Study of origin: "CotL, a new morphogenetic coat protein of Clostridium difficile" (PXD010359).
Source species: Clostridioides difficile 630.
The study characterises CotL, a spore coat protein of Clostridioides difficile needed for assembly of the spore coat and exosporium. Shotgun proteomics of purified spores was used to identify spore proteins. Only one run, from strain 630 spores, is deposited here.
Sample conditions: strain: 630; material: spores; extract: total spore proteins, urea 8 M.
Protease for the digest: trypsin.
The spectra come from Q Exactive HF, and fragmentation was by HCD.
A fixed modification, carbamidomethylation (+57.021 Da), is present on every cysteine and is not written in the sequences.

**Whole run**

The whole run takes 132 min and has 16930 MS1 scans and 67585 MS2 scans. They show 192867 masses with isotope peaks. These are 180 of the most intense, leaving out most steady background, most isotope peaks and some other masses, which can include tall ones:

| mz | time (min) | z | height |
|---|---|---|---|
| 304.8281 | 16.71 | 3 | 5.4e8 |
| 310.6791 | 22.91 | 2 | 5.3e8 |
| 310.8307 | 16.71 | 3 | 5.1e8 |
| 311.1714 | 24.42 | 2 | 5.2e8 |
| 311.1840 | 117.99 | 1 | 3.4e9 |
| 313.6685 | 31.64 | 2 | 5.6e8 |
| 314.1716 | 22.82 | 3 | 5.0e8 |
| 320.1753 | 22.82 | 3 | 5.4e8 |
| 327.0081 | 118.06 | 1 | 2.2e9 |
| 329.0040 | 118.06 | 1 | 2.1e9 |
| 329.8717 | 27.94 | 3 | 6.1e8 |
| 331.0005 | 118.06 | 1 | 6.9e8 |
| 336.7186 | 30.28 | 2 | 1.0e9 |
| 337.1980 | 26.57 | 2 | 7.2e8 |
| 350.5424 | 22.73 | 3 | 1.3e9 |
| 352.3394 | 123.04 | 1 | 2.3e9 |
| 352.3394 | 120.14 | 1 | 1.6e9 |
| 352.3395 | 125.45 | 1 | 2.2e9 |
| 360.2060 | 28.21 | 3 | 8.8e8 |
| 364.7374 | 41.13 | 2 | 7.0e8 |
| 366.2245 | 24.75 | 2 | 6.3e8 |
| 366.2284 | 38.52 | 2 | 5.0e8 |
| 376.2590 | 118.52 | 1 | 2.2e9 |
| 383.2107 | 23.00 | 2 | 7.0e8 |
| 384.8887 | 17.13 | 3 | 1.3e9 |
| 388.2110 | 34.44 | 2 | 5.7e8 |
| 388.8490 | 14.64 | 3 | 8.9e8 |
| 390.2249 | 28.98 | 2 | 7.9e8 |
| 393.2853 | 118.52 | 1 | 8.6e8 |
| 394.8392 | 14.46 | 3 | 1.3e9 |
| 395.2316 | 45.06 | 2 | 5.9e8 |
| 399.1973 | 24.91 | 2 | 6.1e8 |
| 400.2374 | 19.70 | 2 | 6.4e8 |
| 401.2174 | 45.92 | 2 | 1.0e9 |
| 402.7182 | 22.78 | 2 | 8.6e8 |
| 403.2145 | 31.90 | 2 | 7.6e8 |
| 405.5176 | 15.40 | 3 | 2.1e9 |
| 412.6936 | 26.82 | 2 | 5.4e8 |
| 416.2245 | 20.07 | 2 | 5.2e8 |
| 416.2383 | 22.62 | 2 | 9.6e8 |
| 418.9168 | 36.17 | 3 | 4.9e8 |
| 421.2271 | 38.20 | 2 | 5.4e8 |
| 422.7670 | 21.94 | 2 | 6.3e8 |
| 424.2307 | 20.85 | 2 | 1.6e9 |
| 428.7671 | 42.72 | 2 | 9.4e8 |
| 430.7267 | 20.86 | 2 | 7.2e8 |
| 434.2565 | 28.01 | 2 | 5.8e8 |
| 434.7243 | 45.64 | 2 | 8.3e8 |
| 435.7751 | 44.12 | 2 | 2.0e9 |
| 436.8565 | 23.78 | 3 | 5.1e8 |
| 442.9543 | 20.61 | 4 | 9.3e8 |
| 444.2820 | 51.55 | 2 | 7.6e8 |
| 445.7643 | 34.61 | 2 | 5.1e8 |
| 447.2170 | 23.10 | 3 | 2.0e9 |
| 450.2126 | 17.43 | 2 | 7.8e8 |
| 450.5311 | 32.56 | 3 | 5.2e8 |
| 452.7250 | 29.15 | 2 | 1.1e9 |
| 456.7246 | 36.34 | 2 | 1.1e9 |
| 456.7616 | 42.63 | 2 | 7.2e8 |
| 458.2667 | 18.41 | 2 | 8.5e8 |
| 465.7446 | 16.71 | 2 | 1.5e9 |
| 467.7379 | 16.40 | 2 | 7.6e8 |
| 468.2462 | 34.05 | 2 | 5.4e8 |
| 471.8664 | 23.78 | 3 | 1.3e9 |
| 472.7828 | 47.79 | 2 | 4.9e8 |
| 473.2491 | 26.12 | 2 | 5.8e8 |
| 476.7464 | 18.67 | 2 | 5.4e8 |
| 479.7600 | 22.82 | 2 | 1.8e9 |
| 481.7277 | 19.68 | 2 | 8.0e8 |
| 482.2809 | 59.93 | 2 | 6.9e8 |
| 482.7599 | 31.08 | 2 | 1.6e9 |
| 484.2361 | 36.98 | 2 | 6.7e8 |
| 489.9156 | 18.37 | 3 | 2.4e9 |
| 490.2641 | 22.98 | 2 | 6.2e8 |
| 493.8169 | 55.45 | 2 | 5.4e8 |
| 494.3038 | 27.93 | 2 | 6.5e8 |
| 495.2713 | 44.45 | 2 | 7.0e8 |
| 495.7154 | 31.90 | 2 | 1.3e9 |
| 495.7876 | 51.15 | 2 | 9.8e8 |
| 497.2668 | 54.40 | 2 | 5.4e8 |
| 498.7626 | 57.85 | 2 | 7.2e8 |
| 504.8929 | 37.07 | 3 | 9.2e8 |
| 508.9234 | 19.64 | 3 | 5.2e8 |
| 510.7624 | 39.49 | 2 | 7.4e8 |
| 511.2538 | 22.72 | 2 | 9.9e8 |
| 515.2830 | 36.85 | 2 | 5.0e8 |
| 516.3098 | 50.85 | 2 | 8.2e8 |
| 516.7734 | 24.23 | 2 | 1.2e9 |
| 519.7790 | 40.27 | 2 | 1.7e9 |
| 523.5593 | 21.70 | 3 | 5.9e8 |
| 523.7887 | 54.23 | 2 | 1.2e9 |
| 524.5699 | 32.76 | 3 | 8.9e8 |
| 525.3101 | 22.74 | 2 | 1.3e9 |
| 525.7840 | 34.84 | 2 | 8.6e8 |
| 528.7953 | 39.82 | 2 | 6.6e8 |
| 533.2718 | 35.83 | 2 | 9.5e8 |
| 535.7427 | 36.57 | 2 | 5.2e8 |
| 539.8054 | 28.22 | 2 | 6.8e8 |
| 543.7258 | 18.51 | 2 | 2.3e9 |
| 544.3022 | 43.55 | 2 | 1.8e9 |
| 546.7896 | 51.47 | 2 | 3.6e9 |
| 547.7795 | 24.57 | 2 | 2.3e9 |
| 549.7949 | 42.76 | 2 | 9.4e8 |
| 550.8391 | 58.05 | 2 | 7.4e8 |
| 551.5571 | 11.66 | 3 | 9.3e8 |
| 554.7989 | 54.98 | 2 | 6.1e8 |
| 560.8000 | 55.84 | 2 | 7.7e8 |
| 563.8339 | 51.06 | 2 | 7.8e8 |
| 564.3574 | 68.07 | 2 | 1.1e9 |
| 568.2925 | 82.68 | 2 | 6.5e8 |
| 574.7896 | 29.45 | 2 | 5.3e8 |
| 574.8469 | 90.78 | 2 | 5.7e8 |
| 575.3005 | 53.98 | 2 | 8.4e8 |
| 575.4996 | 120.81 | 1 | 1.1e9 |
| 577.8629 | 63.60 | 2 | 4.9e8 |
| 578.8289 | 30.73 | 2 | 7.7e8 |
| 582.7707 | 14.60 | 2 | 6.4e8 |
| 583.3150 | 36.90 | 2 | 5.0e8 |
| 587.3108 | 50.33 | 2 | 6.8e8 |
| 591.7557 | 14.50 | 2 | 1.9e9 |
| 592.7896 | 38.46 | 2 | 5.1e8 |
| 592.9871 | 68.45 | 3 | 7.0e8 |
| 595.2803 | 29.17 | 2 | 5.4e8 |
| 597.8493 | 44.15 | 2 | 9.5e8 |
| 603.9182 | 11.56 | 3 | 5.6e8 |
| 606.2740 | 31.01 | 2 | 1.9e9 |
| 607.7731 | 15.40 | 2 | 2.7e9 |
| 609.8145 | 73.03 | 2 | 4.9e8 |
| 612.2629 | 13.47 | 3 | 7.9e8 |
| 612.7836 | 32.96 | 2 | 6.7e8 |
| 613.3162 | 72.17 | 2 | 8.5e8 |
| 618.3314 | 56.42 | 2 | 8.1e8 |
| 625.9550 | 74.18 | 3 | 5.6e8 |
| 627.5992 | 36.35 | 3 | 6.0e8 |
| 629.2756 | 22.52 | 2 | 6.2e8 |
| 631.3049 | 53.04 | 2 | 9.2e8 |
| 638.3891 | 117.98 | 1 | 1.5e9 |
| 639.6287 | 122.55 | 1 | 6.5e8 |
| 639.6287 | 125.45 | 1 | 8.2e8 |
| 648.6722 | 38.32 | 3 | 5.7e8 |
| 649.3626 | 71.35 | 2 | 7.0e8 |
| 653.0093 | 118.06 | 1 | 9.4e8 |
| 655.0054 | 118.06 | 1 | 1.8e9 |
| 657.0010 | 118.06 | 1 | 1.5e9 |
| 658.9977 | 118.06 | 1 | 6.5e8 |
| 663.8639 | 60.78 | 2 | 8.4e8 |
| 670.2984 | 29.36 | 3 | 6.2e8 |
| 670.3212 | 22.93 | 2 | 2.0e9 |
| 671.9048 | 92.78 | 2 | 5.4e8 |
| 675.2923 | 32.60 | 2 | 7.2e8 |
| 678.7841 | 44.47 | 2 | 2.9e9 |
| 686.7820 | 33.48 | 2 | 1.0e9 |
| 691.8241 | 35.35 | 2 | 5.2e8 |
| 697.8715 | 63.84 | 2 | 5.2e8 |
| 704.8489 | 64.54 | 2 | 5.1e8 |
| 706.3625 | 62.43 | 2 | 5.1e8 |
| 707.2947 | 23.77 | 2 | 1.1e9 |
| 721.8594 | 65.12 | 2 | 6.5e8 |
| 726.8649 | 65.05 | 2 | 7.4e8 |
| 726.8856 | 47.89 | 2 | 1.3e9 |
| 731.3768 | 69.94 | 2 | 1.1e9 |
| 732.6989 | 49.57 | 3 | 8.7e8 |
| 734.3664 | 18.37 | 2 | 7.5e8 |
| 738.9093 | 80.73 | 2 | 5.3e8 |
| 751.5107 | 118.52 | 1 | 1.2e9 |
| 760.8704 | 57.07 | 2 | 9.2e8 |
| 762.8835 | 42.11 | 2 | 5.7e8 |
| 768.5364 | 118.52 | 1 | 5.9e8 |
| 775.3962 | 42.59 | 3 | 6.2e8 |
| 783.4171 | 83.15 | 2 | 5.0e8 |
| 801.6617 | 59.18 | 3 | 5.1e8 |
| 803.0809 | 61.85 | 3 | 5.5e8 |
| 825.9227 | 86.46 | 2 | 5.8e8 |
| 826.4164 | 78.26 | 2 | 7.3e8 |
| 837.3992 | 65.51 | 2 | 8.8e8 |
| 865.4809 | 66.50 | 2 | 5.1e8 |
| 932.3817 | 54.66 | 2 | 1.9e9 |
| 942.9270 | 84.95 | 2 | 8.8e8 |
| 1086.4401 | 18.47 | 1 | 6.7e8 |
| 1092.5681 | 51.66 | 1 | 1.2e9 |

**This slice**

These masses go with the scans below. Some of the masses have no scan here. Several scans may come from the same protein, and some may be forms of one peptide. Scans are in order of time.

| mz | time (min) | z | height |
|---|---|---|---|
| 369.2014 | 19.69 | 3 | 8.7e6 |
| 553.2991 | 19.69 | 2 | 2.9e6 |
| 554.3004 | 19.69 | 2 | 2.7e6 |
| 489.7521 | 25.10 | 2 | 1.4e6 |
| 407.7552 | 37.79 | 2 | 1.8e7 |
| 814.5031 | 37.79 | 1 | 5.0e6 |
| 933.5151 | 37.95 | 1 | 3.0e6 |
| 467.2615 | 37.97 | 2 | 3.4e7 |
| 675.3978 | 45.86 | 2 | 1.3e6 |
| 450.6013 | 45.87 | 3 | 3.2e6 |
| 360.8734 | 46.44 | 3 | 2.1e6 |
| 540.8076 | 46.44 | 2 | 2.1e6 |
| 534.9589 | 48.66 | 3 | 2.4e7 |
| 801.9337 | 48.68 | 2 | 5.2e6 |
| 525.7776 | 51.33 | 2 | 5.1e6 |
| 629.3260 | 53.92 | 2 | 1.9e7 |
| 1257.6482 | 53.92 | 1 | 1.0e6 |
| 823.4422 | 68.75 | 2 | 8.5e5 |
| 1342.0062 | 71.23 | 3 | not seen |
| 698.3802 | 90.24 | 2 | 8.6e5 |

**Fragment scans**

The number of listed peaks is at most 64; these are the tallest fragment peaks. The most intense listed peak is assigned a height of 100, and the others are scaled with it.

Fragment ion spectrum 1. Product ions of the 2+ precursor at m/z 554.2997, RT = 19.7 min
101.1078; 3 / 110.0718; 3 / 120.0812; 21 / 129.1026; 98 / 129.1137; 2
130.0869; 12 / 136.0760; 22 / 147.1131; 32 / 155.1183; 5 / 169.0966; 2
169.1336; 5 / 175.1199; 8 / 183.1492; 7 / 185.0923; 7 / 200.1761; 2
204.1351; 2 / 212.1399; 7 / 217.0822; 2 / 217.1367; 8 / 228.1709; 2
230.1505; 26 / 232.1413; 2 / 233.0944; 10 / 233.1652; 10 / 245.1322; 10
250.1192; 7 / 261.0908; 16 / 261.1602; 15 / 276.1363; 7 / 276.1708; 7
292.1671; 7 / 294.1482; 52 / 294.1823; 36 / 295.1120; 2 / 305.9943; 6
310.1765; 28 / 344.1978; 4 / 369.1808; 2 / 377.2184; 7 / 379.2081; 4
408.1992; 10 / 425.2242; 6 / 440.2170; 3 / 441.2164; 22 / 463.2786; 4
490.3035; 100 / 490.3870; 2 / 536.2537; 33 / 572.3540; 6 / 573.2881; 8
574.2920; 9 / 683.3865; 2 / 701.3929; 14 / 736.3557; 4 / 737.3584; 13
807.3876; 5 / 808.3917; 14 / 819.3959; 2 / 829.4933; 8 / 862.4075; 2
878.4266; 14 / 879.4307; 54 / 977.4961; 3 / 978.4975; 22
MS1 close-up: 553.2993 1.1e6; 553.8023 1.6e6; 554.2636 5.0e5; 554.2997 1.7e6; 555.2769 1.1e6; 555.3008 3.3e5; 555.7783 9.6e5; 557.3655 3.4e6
Suggested sequence: KVAAYGHFGR at M+2
Certainty: fairly high
Fragment assignments:
- a1, 101.1078
- Imm-H, 110.0718
- Imm-F, 120.0812
- Imm-R, 129.1137
- Imm-Y, 136.0760
- y1, 175.1199
- a2, 200.1761
- b2, 228.1709
- y2, 232.1413
- y3, 379.2081
- y5, 573.2881
- y5 iso1, 574.2920
- y6, 736.3557
- y6 iso1, 737.3584
- y7, 807.3876
- y7 iso1, 808.3917
- y8, 878.4266
- y8 iso1, 879.4307
- y9, 977.4961
- y9 iso1, 978.4975

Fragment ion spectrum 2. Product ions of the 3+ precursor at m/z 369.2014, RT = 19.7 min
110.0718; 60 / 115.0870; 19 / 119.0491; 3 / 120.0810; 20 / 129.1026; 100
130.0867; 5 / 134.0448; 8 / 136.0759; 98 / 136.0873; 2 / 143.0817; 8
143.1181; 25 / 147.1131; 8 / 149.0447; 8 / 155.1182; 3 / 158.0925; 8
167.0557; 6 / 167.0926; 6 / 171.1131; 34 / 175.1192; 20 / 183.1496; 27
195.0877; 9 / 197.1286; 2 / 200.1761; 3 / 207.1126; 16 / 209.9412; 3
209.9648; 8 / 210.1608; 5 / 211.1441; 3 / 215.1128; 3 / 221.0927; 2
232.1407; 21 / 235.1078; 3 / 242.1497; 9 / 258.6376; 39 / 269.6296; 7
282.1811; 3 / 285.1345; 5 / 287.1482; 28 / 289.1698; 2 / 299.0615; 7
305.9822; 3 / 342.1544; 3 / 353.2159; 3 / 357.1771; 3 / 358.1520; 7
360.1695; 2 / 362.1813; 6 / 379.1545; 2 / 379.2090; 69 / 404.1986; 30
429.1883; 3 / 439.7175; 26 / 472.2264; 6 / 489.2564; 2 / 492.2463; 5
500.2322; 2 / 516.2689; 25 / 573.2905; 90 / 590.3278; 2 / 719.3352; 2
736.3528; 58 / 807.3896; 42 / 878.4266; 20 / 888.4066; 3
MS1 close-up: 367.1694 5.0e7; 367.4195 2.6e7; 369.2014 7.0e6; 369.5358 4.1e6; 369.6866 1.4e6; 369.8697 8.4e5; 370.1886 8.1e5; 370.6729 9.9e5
Suggested sequence: KVAAYGHFGR
Certainty: high
Fragment assignments:
- Imm-H, 110.0718
- int(AA-CO), 115.0870
- Imm-F, 120.0810
- Imm-Y, 136.0759
- int(AA), 143.0817
- int(VA-CO), 143.1181
- y1-NH3, 158.0925
- int(GH-CO), 167.0926
- int(VA), 171.1131
- y1, 175.1192
- int(GH), 195.0877
- a2, 200.1761
- int(AY-CO), 207.1126
- b2-H2O, 210.1608
- b2-NH3, 211.1441
- y2-NH3, 215.1128
- int(YG), 221.0927
- y2, 232.1407
- int(AY), 235.1078
- int(VAA), 242.1497
- y4++, 258.6376
- b3-NH3, 282.1811
- int(HF), 285.1345
- y5++, 287.1482
- int(GHF), 342.1544
- b4-NH3, 353.2159
- int(YGH), 358.1520
- y6-NH3++, 360.1695
- y3-NH3, 362.1813
- y3, 379.2090
- y7++, 404.1986
- int(AYGH), 429.1883
- y8++, 439.7175
- y9++, 489.2564
- y4, 516.2689
- y5, 573.2905
- b6, 590.3278
- y6, 736.3528
- y7, 807.3896
- y8, 878.4266

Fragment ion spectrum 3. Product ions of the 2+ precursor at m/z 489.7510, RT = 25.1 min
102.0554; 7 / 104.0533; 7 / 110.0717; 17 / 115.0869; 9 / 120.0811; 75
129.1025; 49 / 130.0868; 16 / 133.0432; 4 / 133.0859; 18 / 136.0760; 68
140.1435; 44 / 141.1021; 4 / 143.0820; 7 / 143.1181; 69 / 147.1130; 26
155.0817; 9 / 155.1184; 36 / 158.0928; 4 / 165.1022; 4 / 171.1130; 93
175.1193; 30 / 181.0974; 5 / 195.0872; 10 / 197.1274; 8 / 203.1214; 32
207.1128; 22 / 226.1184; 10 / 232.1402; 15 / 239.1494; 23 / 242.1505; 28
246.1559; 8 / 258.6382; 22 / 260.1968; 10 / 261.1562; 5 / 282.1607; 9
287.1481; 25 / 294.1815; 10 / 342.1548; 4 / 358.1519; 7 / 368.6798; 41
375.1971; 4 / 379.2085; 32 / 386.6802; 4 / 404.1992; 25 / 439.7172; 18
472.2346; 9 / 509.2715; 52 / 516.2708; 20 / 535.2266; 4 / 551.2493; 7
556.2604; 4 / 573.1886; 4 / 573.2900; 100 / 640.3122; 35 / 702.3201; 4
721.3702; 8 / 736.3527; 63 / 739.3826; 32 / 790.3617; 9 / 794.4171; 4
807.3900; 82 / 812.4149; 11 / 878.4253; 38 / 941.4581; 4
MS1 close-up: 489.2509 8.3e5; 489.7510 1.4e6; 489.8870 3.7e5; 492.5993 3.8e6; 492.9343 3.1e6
Suggested sequence: VAAYGHFGR at M+1
Certainty: high
Fragment assignments:
- Imm-H, 110.0717
- int(AA-CO), 115.0869
- Imm-F, 120.0811
- Imm-Y, 136.0760
- int(AA), 143.0820
- a2, 143.1181
- y1-NH3, 158.0928
- b2, 171.1130
- y1, 175.1193
- int(GH), 195.0872
- y2, 232.1402
- b3, 242.1505
- y4++, 258.6382
- y5++, 287.1481
- int(GHF), 342.1548
- int(YGH), 358.1519
- y6++, 368.6798
- y3, 379.2085
- y7++, 404.1992
- y8++, 439.7172
- y4, 516.2708
- y5-NH3, 556.2604
- y5, 573.2900
- y6, 736.3527
- y7-NH3, 790.3617
- y7, 807.3900
- y8, 878.4253

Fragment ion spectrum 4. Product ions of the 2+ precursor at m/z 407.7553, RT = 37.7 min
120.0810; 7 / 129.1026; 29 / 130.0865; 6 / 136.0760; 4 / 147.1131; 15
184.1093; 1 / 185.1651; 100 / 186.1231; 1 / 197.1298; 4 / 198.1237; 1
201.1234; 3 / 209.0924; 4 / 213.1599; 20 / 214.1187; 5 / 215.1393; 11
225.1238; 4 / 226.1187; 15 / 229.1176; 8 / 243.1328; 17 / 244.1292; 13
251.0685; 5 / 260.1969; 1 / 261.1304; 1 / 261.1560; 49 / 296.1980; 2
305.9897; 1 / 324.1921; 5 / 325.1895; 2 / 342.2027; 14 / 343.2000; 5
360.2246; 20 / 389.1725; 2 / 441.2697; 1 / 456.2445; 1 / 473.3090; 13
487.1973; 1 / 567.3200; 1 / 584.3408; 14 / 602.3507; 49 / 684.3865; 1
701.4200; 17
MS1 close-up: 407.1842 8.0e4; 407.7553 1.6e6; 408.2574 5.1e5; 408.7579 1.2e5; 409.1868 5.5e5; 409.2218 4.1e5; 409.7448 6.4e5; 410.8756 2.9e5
Suggested sequence: LVELVNK
Certainty: high
Fragment assignments:
- y1-H2O, 129.1026
- y1-NH3, 130.0865
- y1, 147.1131
- a2, 185.1651
- int(VN-CO), 186.1231
- int(VE-CO), 201.1234
- b2, 213.1599
- int(VN), 214.1187
- int(EL-CO), 215.1393
- int(EL-H2O), 225.1238
- int(VE), 229.1176
- int(EL), 243.1328
- y2-NH3, 244.1292
- y2, 261.1560
- b3-H2O, 324.1921
- b3, 342.2027
- y3-NH3, 343.2000
- y3, 360.2246
- int(VELV), 441.2697
- int(ELVN), 456.2445
- y4, 473.3090
- y5-H2O, 584.3408
- y5, 602.3507
- y6-NH3, 684.3865
- y6, 701.4200

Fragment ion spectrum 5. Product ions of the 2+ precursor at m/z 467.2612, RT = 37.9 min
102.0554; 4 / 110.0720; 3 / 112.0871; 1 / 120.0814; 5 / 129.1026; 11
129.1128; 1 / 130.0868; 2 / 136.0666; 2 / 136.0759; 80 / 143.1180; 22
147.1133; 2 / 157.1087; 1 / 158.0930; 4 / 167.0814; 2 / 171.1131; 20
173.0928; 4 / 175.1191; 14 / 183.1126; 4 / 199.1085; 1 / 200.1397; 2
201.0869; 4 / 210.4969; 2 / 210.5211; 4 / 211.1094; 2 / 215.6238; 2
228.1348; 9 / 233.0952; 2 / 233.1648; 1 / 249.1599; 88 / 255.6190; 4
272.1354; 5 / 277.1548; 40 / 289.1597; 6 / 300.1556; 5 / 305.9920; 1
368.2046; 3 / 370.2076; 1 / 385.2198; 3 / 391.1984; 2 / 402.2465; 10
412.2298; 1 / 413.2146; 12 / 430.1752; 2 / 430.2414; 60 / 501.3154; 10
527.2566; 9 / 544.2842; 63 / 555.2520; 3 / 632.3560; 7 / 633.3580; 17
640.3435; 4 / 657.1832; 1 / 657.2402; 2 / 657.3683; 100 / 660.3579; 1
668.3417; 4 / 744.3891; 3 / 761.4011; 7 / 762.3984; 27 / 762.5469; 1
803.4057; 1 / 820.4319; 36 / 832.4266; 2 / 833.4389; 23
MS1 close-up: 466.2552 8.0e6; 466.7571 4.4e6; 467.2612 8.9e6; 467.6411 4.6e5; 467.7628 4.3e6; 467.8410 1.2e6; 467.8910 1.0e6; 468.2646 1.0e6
Suggested sequence: IYINPTGR
Certainty: high
Fragment assignments:
- Imm-R-NH3, 112.0871
- Imm-R, 129.1128
- Imm-Y, 136.0759
- y1-H2O, 157.1087
- y1-NH3, 158.0930
- int(PT-CO), 171.1131
- y1, 175.1191
- int(PT), 199.1085
- int(IN-CO), 200.1397
- y4++, 215.6238
- int(IN), 228.1348
- a2, 249.1599
- b2, 277.1548
- int(YIN), 391.1984
- y4-H2O, 412.2298
- y4-NH3, 413.2146
- y4, 430.2414
- y5-NH3, 527.2566
- y5, 544.2842
- y6-NH3, 640.3435
- y6, 657.3683
- y7-NH3, 803.4057
- y7, 820.4319

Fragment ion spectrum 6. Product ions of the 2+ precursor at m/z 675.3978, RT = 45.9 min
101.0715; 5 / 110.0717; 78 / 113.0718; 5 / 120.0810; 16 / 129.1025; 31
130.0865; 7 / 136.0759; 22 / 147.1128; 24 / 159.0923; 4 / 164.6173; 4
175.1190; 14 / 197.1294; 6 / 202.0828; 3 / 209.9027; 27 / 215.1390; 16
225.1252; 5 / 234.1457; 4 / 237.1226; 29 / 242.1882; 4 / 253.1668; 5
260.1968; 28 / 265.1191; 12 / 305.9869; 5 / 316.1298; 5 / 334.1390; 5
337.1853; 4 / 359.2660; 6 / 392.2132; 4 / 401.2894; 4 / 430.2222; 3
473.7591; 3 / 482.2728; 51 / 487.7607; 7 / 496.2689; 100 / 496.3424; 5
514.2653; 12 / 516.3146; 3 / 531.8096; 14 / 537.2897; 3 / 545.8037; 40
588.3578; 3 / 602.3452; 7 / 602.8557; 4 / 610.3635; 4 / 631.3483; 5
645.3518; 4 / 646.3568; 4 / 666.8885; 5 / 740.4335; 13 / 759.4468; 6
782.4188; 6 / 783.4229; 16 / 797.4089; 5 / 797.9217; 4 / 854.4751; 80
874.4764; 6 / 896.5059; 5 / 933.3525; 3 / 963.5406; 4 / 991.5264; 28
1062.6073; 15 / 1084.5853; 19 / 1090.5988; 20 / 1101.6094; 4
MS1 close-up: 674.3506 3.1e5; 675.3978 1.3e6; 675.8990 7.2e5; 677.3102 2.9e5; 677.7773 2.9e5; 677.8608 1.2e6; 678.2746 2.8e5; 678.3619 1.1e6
Suggested sequence: IREDLINHVIK
Certainty: high
Fragment assignments:
- Imm-H, 110.0717
- y1-H2O, 129.1025
- y1-NH3, 130.0865
- y1, 147.1128
- y2-H2O, 242.1882
- b2-NH3, 253.1668
- y2, 260.1968
- y3, 359.2660
- b8-NH3++, 487.7607
- b8++, 496.2689
- b4, 514.2653
- b9-NH3++, 537.2897
- b9++, 545.8037
- b10++, 602.3452
- y5, 610.3635
- p-NH3++, 666.8885
- b6, 740.4335
- b7, 854.4751
- a8, 963.5406
- b8, 991.5264
- a9, 1062.6073
- b9, 1090.5988

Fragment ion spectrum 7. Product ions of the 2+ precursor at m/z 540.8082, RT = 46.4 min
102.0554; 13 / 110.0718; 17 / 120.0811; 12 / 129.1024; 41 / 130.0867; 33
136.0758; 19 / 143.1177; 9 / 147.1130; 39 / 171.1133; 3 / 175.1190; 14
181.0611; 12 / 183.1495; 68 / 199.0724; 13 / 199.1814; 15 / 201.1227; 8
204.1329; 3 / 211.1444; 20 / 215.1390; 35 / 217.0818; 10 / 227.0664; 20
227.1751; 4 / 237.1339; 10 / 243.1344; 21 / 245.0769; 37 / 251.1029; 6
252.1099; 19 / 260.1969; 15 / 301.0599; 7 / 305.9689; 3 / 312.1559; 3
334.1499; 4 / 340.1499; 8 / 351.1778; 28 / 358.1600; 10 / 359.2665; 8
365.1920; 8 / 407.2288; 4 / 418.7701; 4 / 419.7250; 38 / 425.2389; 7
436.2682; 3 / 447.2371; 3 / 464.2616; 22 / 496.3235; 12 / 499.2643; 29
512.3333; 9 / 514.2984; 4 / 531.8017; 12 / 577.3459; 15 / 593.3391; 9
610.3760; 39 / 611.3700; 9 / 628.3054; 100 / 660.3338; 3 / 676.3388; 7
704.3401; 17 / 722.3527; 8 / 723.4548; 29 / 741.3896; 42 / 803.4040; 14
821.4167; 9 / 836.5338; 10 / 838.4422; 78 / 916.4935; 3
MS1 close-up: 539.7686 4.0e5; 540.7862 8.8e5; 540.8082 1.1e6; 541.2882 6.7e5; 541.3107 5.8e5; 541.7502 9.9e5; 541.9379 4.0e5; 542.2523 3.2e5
Against scan 6, the neutral mass is about 269.18 Da lighter. Shared peaks include scan 6's y1, y2, y3 and y5. Moved by the same mass: that scan's b8 to 722.3527 (b6 here), b9 to 821.4167 (b7 here).
Suggested sequence: EDLINHVIK
Certainty: high
Fragment assignments:
- a1, 102.0554
- Imm-H, 110.0718
- y1-H2O, 129.1024
- y1-NH3, 130.0867
- y1, 147.1130
- a2, 217.0818
- b2-H2O, 227.0664
- b2, 245.0769
- y2, 260.1969
- b3-H2O, 340.1499
- int(NHV), 351.1778
- b3, 358.1600
- y3, 359.2665
- int(INH), 365.1920
- y7++, 418.7701
- int(INHV), 464.2616
- y4, 496.3235
- p-H2O++, 531.8017
- y5-NH3, 593.3391
- y5, 610.3760
- b6-H2O, 704.3401
- b6, 722.3527
- y6, 723.4548
- b7-H2O, 803.4040
- b7, 821.4167
- y7, 836.5338
- b8-H2O, 916.4935

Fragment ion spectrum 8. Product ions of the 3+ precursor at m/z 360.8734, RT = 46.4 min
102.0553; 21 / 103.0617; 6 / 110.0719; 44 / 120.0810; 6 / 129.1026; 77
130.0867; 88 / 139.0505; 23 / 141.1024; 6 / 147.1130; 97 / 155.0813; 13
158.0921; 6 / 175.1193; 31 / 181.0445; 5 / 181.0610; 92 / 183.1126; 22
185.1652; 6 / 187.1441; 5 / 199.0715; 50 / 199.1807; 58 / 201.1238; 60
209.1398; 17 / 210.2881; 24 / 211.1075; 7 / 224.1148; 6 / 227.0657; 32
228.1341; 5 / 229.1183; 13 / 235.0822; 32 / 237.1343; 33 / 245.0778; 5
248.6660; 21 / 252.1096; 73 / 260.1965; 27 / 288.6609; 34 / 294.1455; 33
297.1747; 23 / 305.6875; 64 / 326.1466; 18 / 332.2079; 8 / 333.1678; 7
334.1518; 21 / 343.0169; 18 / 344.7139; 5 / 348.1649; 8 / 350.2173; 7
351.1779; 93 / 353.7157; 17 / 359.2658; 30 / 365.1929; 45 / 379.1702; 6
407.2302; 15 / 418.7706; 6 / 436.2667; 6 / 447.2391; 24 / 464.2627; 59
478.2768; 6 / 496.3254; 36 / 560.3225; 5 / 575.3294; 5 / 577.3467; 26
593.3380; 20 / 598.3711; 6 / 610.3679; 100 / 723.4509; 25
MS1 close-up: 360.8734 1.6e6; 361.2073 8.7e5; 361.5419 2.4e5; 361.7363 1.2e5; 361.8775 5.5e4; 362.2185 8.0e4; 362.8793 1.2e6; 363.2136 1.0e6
Same neutral mass as scan 7, at another charge and at about the same time. Shared peaks include scan 7's b2, y1, y2, y3, y4, y5, y6 and y7++.
Suggested sequence: EDLINHVIK
Certainty: high
Fragment assignments:
- a1, 102.0553
- Imm-H, 110.0719
- y1-H2O, 129.1026
- y1-NH3, 130.0867
- y1, 147.1130
- b2-H2O, 227.0657
- b2, 245.0778
- y4++, 248.6660
- y2, 260.1965
- y5-NH3++, 297.1747
- y5++, 305.6875
- int(HVI), 350.2173
- int(NHV), 351.1779
- y6-NH3++, 353.7157
- y3, 359.2658
- int(INH), 365.1929
- y7++, 418.7706
- int(INHV), 464.2627
- int(LINH), 478.2768
- y4, 496.3254
- y5-NH3, 593.3380
- y5, 610.3679
- y6, 723.4509

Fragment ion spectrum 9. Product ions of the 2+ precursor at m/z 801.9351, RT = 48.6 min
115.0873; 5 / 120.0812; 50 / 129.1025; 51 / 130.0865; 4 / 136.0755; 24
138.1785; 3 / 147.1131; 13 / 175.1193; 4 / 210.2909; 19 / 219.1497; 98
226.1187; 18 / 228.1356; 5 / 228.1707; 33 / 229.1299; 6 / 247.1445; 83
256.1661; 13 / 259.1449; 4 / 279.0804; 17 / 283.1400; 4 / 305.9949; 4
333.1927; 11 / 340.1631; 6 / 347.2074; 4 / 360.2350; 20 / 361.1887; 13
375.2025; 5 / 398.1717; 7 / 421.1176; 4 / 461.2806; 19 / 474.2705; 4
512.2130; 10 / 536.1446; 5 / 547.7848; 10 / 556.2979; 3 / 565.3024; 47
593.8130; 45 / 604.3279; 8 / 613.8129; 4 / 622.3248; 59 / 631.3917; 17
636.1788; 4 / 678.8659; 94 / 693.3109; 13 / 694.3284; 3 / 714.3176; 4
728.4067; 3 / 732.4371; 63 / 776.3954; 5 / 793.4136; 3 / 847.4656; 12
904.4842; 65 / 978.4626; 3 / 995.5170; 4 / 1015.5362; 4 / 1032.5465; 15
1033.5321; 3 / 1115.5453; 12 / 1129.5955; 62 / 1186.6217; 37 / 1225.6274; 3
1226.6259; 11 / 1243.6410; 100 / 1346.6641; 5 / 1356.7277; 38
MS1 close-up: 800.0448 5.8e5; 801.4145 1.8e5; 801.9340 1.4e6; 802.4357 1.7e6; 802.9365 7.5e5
Suggested sequence: FVIGGPQGDTGLTGRK
Certainty: high
Fragment assignments:
- Imm-F, 120.0812
- y1-H2O, 129.1025
- y1-NH3, 130.0865
- y1, 147.1131
- a2, 219.1497
- int(PQ), 226.1187
- int(IGG), 228.1356
- b2, 247.1445
- int(GPQ), 283.1400
- int(GGPQ), 340.1631
- y4, 461.2806
- b5, 474.2705
- y11-H2O++, 556.2979
- y11++, 565.3024
- y12++, 593.8130
- y13-NH3++, 613.8129
- y13++, 622.3248
- y6, 631.3917
- y14++, 678.8659
- y15++, 728.4067
- y7, 732.4371
- y8, 847.4656
- y9, 904.4842
- y10, 1032.5465
- y11, 1129.5955
- y12, 1186.6217
- b13-H2O, 1225.6274
- b13, 1243.6410
- y14, 1356.7277

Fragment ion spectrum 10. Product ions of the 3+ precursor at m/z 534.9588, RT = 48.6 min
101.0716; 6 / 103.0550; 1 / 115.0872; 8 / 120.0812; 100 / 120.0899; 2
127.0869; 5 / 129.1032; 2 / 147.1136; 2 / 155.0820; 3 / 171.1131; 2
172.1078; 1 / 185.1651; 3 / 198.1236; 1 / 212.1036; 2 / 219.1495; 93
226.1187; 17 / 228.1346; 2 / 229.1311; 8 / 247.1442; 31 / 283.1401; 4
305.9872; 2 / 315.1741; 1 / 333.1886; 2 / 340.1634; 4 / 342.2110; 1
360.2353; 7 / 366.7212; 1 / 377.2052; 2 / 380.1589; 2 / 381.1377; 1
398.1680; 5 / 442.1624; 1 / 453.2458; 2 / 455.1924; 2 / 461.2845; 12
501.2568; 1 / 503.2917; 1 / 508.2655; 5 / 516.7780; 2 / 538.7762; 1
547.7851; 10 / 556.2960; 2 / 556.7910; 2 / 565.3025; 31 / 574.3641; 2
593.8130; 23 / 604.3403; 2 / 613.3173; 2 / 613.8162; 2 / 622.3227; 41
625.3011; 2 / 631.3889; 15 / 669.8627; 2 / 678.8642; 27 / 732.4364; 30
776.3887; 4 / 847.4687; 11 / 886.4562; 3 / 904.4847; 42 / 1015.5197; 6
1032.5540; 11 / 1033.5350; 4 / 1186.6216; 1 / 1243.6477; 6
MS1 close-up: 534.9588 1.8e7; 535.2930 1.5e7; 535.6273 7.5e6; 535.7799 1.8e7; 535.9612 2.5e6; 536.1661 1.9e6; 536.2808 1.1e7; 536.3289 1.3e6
The same neutral mass as scan 9, at another charge and at about the same time. Shared peaks include that scan's y8, y9, y10, y11++, y12, y12++, y13++ and y14++.
Suggested sequence: FVIGGPQGDTGLTGRK
Certainty: high
Fragment assignments:
- Imm-Q, 101.0716
- Imm-F, 120.0812
- int(GP-CO), 127.0869
- y1-H2O, 129.1032
- y1, 147.1136
- int(GP), 155.0820
- int(IG), 171.1131
- y3-NH3++, 172.1078
- int(PQ-CO), 198.1236
- int(GGP), 212.1036
- a2, 219.1495
- int(PQ), 226.1187
- int(IGG), 228.1346
- b2-H2O, 229.1311
- b2, 247.1442
- int(GPQ), 283.1401
- int(GGPQ), 340.1634
- b3, 360.2353
- y7++, 366.7212
- int(PQGD), 398.1680
- y4, 461.2845
- y10-NH3++, 508.2655
- y10++, 516.7780
- y11-H2O++, 556.2960
- y11-NH3++, 556.7910
- y11++, 565.3025
- y5, 574.3641
- y12++, 593.8130
- y13-H2O++, 613.3173
- y13-NH3++, 613.8162
- y13++, 622.3227
- y6, 631.3889
- y14-H2O++, 669.8627
- y14++, 678.8642
- y7, 732.4364
- y8, 847.4687
- y9, 904.4847
- y10-NH3, 1015.5197
- y10, 1032.5540
- y12, 1186.6216
- b13, 1243.6477

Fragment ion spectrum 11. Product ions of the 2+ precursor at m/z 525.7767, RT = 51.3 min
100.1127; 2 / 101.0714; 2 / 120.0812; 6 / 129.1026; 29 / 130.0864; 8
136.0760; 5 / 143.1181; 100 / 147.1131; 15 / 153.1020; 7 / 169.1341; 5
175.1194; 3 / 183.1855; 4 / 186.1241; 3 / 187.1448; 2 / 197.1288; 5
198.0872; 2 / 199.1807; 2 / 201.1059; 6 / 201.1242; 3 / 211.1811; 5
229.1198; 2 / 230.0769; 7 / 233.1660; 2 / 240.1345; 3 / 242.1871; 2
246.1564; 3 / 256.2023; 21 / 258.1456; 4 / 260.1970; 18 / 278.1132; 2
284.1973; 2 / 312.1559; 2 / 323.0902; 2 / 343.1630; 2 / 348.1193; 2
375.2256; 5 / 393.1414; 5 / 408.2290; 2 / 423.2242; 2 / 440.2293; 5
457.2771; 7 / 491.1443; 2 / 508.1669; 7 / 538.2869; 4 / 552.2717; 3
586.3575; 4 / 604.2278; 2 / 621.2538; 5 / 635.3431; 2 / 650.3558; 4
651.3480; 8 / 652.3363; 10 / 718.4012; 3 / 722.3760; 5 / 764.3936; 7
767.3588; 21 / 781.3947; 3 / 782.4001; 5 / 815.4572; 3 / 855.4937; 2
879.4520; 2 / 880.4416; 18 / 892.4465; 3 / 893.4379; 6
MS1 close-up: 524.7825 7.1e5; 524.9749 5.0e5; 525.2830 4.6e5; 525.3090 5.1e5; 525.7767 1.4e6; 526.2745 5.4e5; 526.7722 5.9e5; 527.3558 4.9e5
Suggested sequence: not identified

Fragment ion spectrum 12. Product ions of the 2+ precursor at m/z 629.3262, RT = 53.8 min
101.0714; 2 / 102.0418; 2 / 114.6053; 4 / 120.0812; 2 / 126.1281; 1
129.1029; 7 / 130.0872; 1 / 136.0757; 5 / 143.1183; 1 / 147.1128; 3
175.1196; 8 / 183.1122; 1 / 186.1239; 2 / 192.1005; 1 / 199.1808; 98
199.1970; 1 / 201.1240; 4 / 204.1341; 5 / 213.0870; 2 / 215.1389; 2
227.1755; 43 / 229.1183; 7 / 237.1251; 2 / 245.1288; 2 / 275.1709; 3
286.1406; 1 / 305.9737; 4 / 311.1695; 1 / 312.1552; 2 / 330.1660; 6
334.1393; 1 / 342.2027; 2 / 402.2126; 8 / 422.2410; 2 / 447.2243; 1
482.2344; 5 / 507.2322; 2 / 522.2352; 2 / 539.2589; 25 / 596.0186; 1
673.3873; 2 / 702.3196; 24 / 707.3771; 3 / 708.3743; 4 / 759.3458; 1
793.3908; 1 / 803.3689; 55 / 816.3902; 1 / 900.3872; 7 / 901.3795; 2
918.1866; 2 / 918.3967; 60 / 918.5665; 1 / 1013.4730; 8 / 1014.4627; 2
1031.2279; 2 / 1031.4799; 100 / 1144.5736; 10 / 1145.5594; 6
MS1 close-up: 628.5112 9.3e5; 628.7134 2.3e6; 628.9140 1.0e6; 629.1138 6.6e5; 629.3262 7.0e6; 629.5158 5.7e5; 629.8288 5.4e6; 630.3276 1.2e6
Suggested sequence: IIIDTYGGYSR
Certainty: high
Fragment assignments:
- Imm-Y, 136.0757
- y1, 175.1196
- a2, 199.1808
- int(ID-CO), 201.1240
- b2, 227.1755
- int(ID), 229.1183
- y2-NH3, 245.1288
- int(IDT-H2O), 312.1552
- int(IDT), 330.1660
- int(IID), 342.2027
- y4, 482.2344
- y9-H2O++, 507.2322
- y5-NH3, 522.2352
- y5, 539.2589
- y6, 702.3196
- y7, 803.3689
- y8-H2O, 900.3872
- y8-NH3, 901.3795
- y8, 918.3967
- y9-H2O, 1013.4730
- y9-NH3, 1014.4627
- y9, 1031.4799
- y10, 1144.5736

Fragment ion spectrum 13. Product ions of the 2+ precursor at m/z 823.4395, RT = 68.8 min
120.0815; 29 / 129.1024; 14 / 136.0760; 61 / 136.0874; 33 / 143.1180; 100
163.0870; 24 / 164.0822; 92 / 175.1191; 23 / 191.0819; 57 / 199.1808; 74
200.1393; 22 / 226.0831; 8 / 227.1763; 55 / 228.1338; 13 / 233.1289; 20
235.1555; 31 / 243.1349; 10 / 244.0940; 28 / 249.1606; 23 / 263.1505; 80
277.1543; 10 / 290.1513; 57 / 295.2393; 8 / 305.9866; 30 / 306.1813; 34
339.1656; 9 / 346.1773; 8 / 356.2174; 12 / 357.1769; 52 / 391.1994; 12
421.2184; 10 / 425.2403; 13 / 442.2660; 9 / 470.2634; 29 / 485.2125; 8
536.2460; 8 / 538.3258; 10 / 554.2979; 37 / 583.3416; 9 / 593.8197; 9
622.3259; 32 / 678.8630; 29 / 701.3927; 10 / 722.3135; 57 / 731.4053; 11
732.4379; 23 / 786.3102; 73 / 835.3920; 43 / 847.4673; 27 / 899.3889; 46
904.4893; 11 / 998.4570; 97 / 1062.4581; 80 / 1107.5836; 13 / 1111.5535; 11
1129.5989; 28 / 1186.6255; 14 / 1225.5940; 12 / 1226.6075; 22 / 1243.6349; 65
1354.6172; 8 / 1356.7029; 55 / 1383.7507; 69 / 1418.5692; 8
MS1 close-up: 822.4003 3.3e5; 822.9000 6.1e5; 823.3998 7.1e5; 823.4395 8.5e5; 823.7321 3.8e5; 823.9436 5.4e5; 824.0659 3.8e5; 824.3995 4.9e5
Compared with scan 9, this peptide measures about 43.01 Da heavier. Shared peaks include that scan's y7, y8, y9, y11, y12, y12++, y13++ and y14++. Shifted by that mass: scan 9's b2 to 290.1513.
Suggested sequence: [+43.0058]-FVIGGPQGDTGLTGRK
Certainty: fairly high
Fragment assignments:
- Imm-F, 120.0815
- y1-H2O, 129.1024
- a1, 163.0870
- b1, 191.0819
- int(IGG), 228.1338
- b2, 290.1513
- y12++, 593.8197
- y13++, 622.3259
- y14++, 678.8630
- y7, 732.4379
- y8, 847.4673
- y9, 904.4893
- b10-NH3, 998.4570
- y11, 1129.5989
- y12, 1186.6255
- y13-NH3, 1226.6075
- y13, 1243.6349

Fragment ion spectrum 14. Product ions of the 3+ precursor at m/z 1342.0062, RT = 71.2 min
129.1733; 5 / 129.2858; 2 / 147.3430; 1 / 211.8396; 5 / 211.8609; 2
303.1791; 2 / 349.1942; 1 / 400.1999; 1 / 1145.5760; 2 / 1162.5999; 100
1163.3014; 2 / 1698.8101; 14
Suggested sequence: no confident match

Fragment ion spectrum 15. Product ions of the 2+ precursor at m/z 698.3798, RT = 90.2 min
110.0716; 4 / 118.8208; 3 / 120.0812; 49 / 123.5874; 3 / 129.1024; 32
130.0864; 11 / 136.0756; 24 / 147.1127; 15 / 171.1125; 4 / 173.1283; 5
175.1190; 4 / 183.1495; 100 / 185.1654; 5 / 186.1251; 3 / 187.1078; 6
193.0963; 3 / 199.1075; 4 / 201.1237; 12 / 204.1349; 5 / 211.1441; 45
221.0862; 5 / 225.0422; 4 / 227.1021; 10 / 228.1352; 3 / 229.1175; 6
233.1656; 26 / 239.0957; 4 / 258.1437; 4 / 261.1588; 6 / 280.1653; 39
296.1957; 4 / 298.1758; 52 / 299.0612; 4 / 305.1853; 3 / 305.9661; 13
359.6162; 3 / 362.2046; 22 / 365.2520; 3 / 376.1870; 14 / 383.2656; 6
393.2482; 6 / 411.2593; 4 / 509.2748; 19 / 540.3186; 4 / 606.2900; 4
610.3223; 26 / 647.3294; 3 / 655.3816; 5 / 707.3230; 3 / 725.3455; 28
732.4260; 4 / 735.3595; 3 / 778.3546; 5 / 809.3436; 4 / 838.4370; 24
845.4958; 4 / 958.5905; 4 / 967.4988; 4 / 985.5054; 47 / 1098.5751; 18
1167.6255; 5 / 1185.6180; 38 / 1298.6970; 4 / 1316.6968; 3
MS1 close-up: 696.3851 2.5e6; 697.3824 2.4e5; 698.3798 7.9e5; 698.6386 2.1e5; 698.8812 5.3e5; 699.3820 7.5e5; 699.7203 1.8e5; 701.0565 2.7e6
Suggested sequence: PLSIFIDTFGTGK
Certainty: high
Fragment assignments:
- Imm-F, 120.0812
- y1-H2O, 129.1024
- y1-NH3, 130.0864
- y1, 147.1127
- int(LS-CO), 173.1283
- a2, 183.1495
- y2-H2O, 186.1251
- y2-NH3, 187.1078
- int(LS), 201.1237
- y2, 204.1349
- b2, 211.1441
- int(ID), 229.1175
- int(IF-CO), 233.1656
- int(IF), 261.1588
- b3-H2O, 280.1653
- b3, 298.1758
- y3, 305.1853
- y4, 362.2046
- int(FID), 376.1870
- a4, 383.2656
- b4-H2O, 393.2482
- b4, 411.2593
- y5, 509.2748
- b5-H2O, 540.3186
- y6, 610.3223
- y7-H2O, 707.3230
- y7, 725.3455
- y8, 838.4370
- y9-H2O, 967.4988
- y9, 985.5054
- y10, 1098.5751
- y11-H2O, 1167.6255
- y11, 1185.6180
- y12, 1298.6970

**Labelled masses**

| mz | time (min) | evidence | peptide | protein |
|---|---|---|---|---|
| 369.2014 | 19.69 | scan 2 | KVAAYGHFGR | metK |
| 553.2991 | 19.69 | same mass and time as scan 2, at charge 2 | KVAAYGHFGR | metK |
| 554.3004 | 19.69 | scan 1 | KVAAYGHFGR at M+2 | metK |
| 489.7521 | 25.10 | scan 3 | VAAYGHFGR at M+1 | metK |
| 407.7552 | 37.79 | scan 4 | LVELVNK | metK |
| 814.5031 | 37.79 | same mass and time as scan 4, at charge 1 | LVELVNK | metK |
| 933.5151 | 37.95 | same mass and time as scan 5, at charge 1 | IYINPTGR | metK |
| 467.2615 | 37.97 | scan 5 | IYINPTGR | metK |
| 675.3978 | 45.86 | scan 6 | IREDLINHVIK | metK |
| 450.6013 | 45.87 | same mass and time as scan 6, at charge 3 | IREDLINHVIK | metK |
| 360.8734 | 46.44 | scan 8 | EDLINHVIK | metK |
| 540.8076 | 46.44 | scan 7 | EDLINHVIK | metK |
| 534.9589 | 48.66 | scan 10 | FVIGGPQGDTGLTGRK | metK |
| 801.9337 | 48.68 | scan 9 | FVIGGPQGDTGLTGRK | metK |
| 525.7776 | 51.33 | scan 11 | unknown | - |
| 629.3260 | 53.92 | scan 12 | IIIDTYGGYSR | metK |
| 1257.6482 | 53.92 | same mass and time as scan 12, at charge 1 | IIIDTYGGYSR | metK |
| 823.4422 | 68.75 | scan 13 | [+43.0058]-FVIGGPQGDTGLTGRK | metK |
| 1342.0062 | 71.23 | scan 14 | unknown | - |
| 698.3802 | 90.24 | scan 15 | PLSIFIDTFGTGK | metK |

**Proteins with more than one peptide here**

- Scans 1, 2, 3, 4, 5, 6, 7, 8, 9, 10, 12, 13 and 15: 9 peptides of S-adenosylmethionine synthase (metK, Q18CL7). These scans cover residues 210-220, 234-268, 319-331, 337-343 and 365-374 of its 397 residues.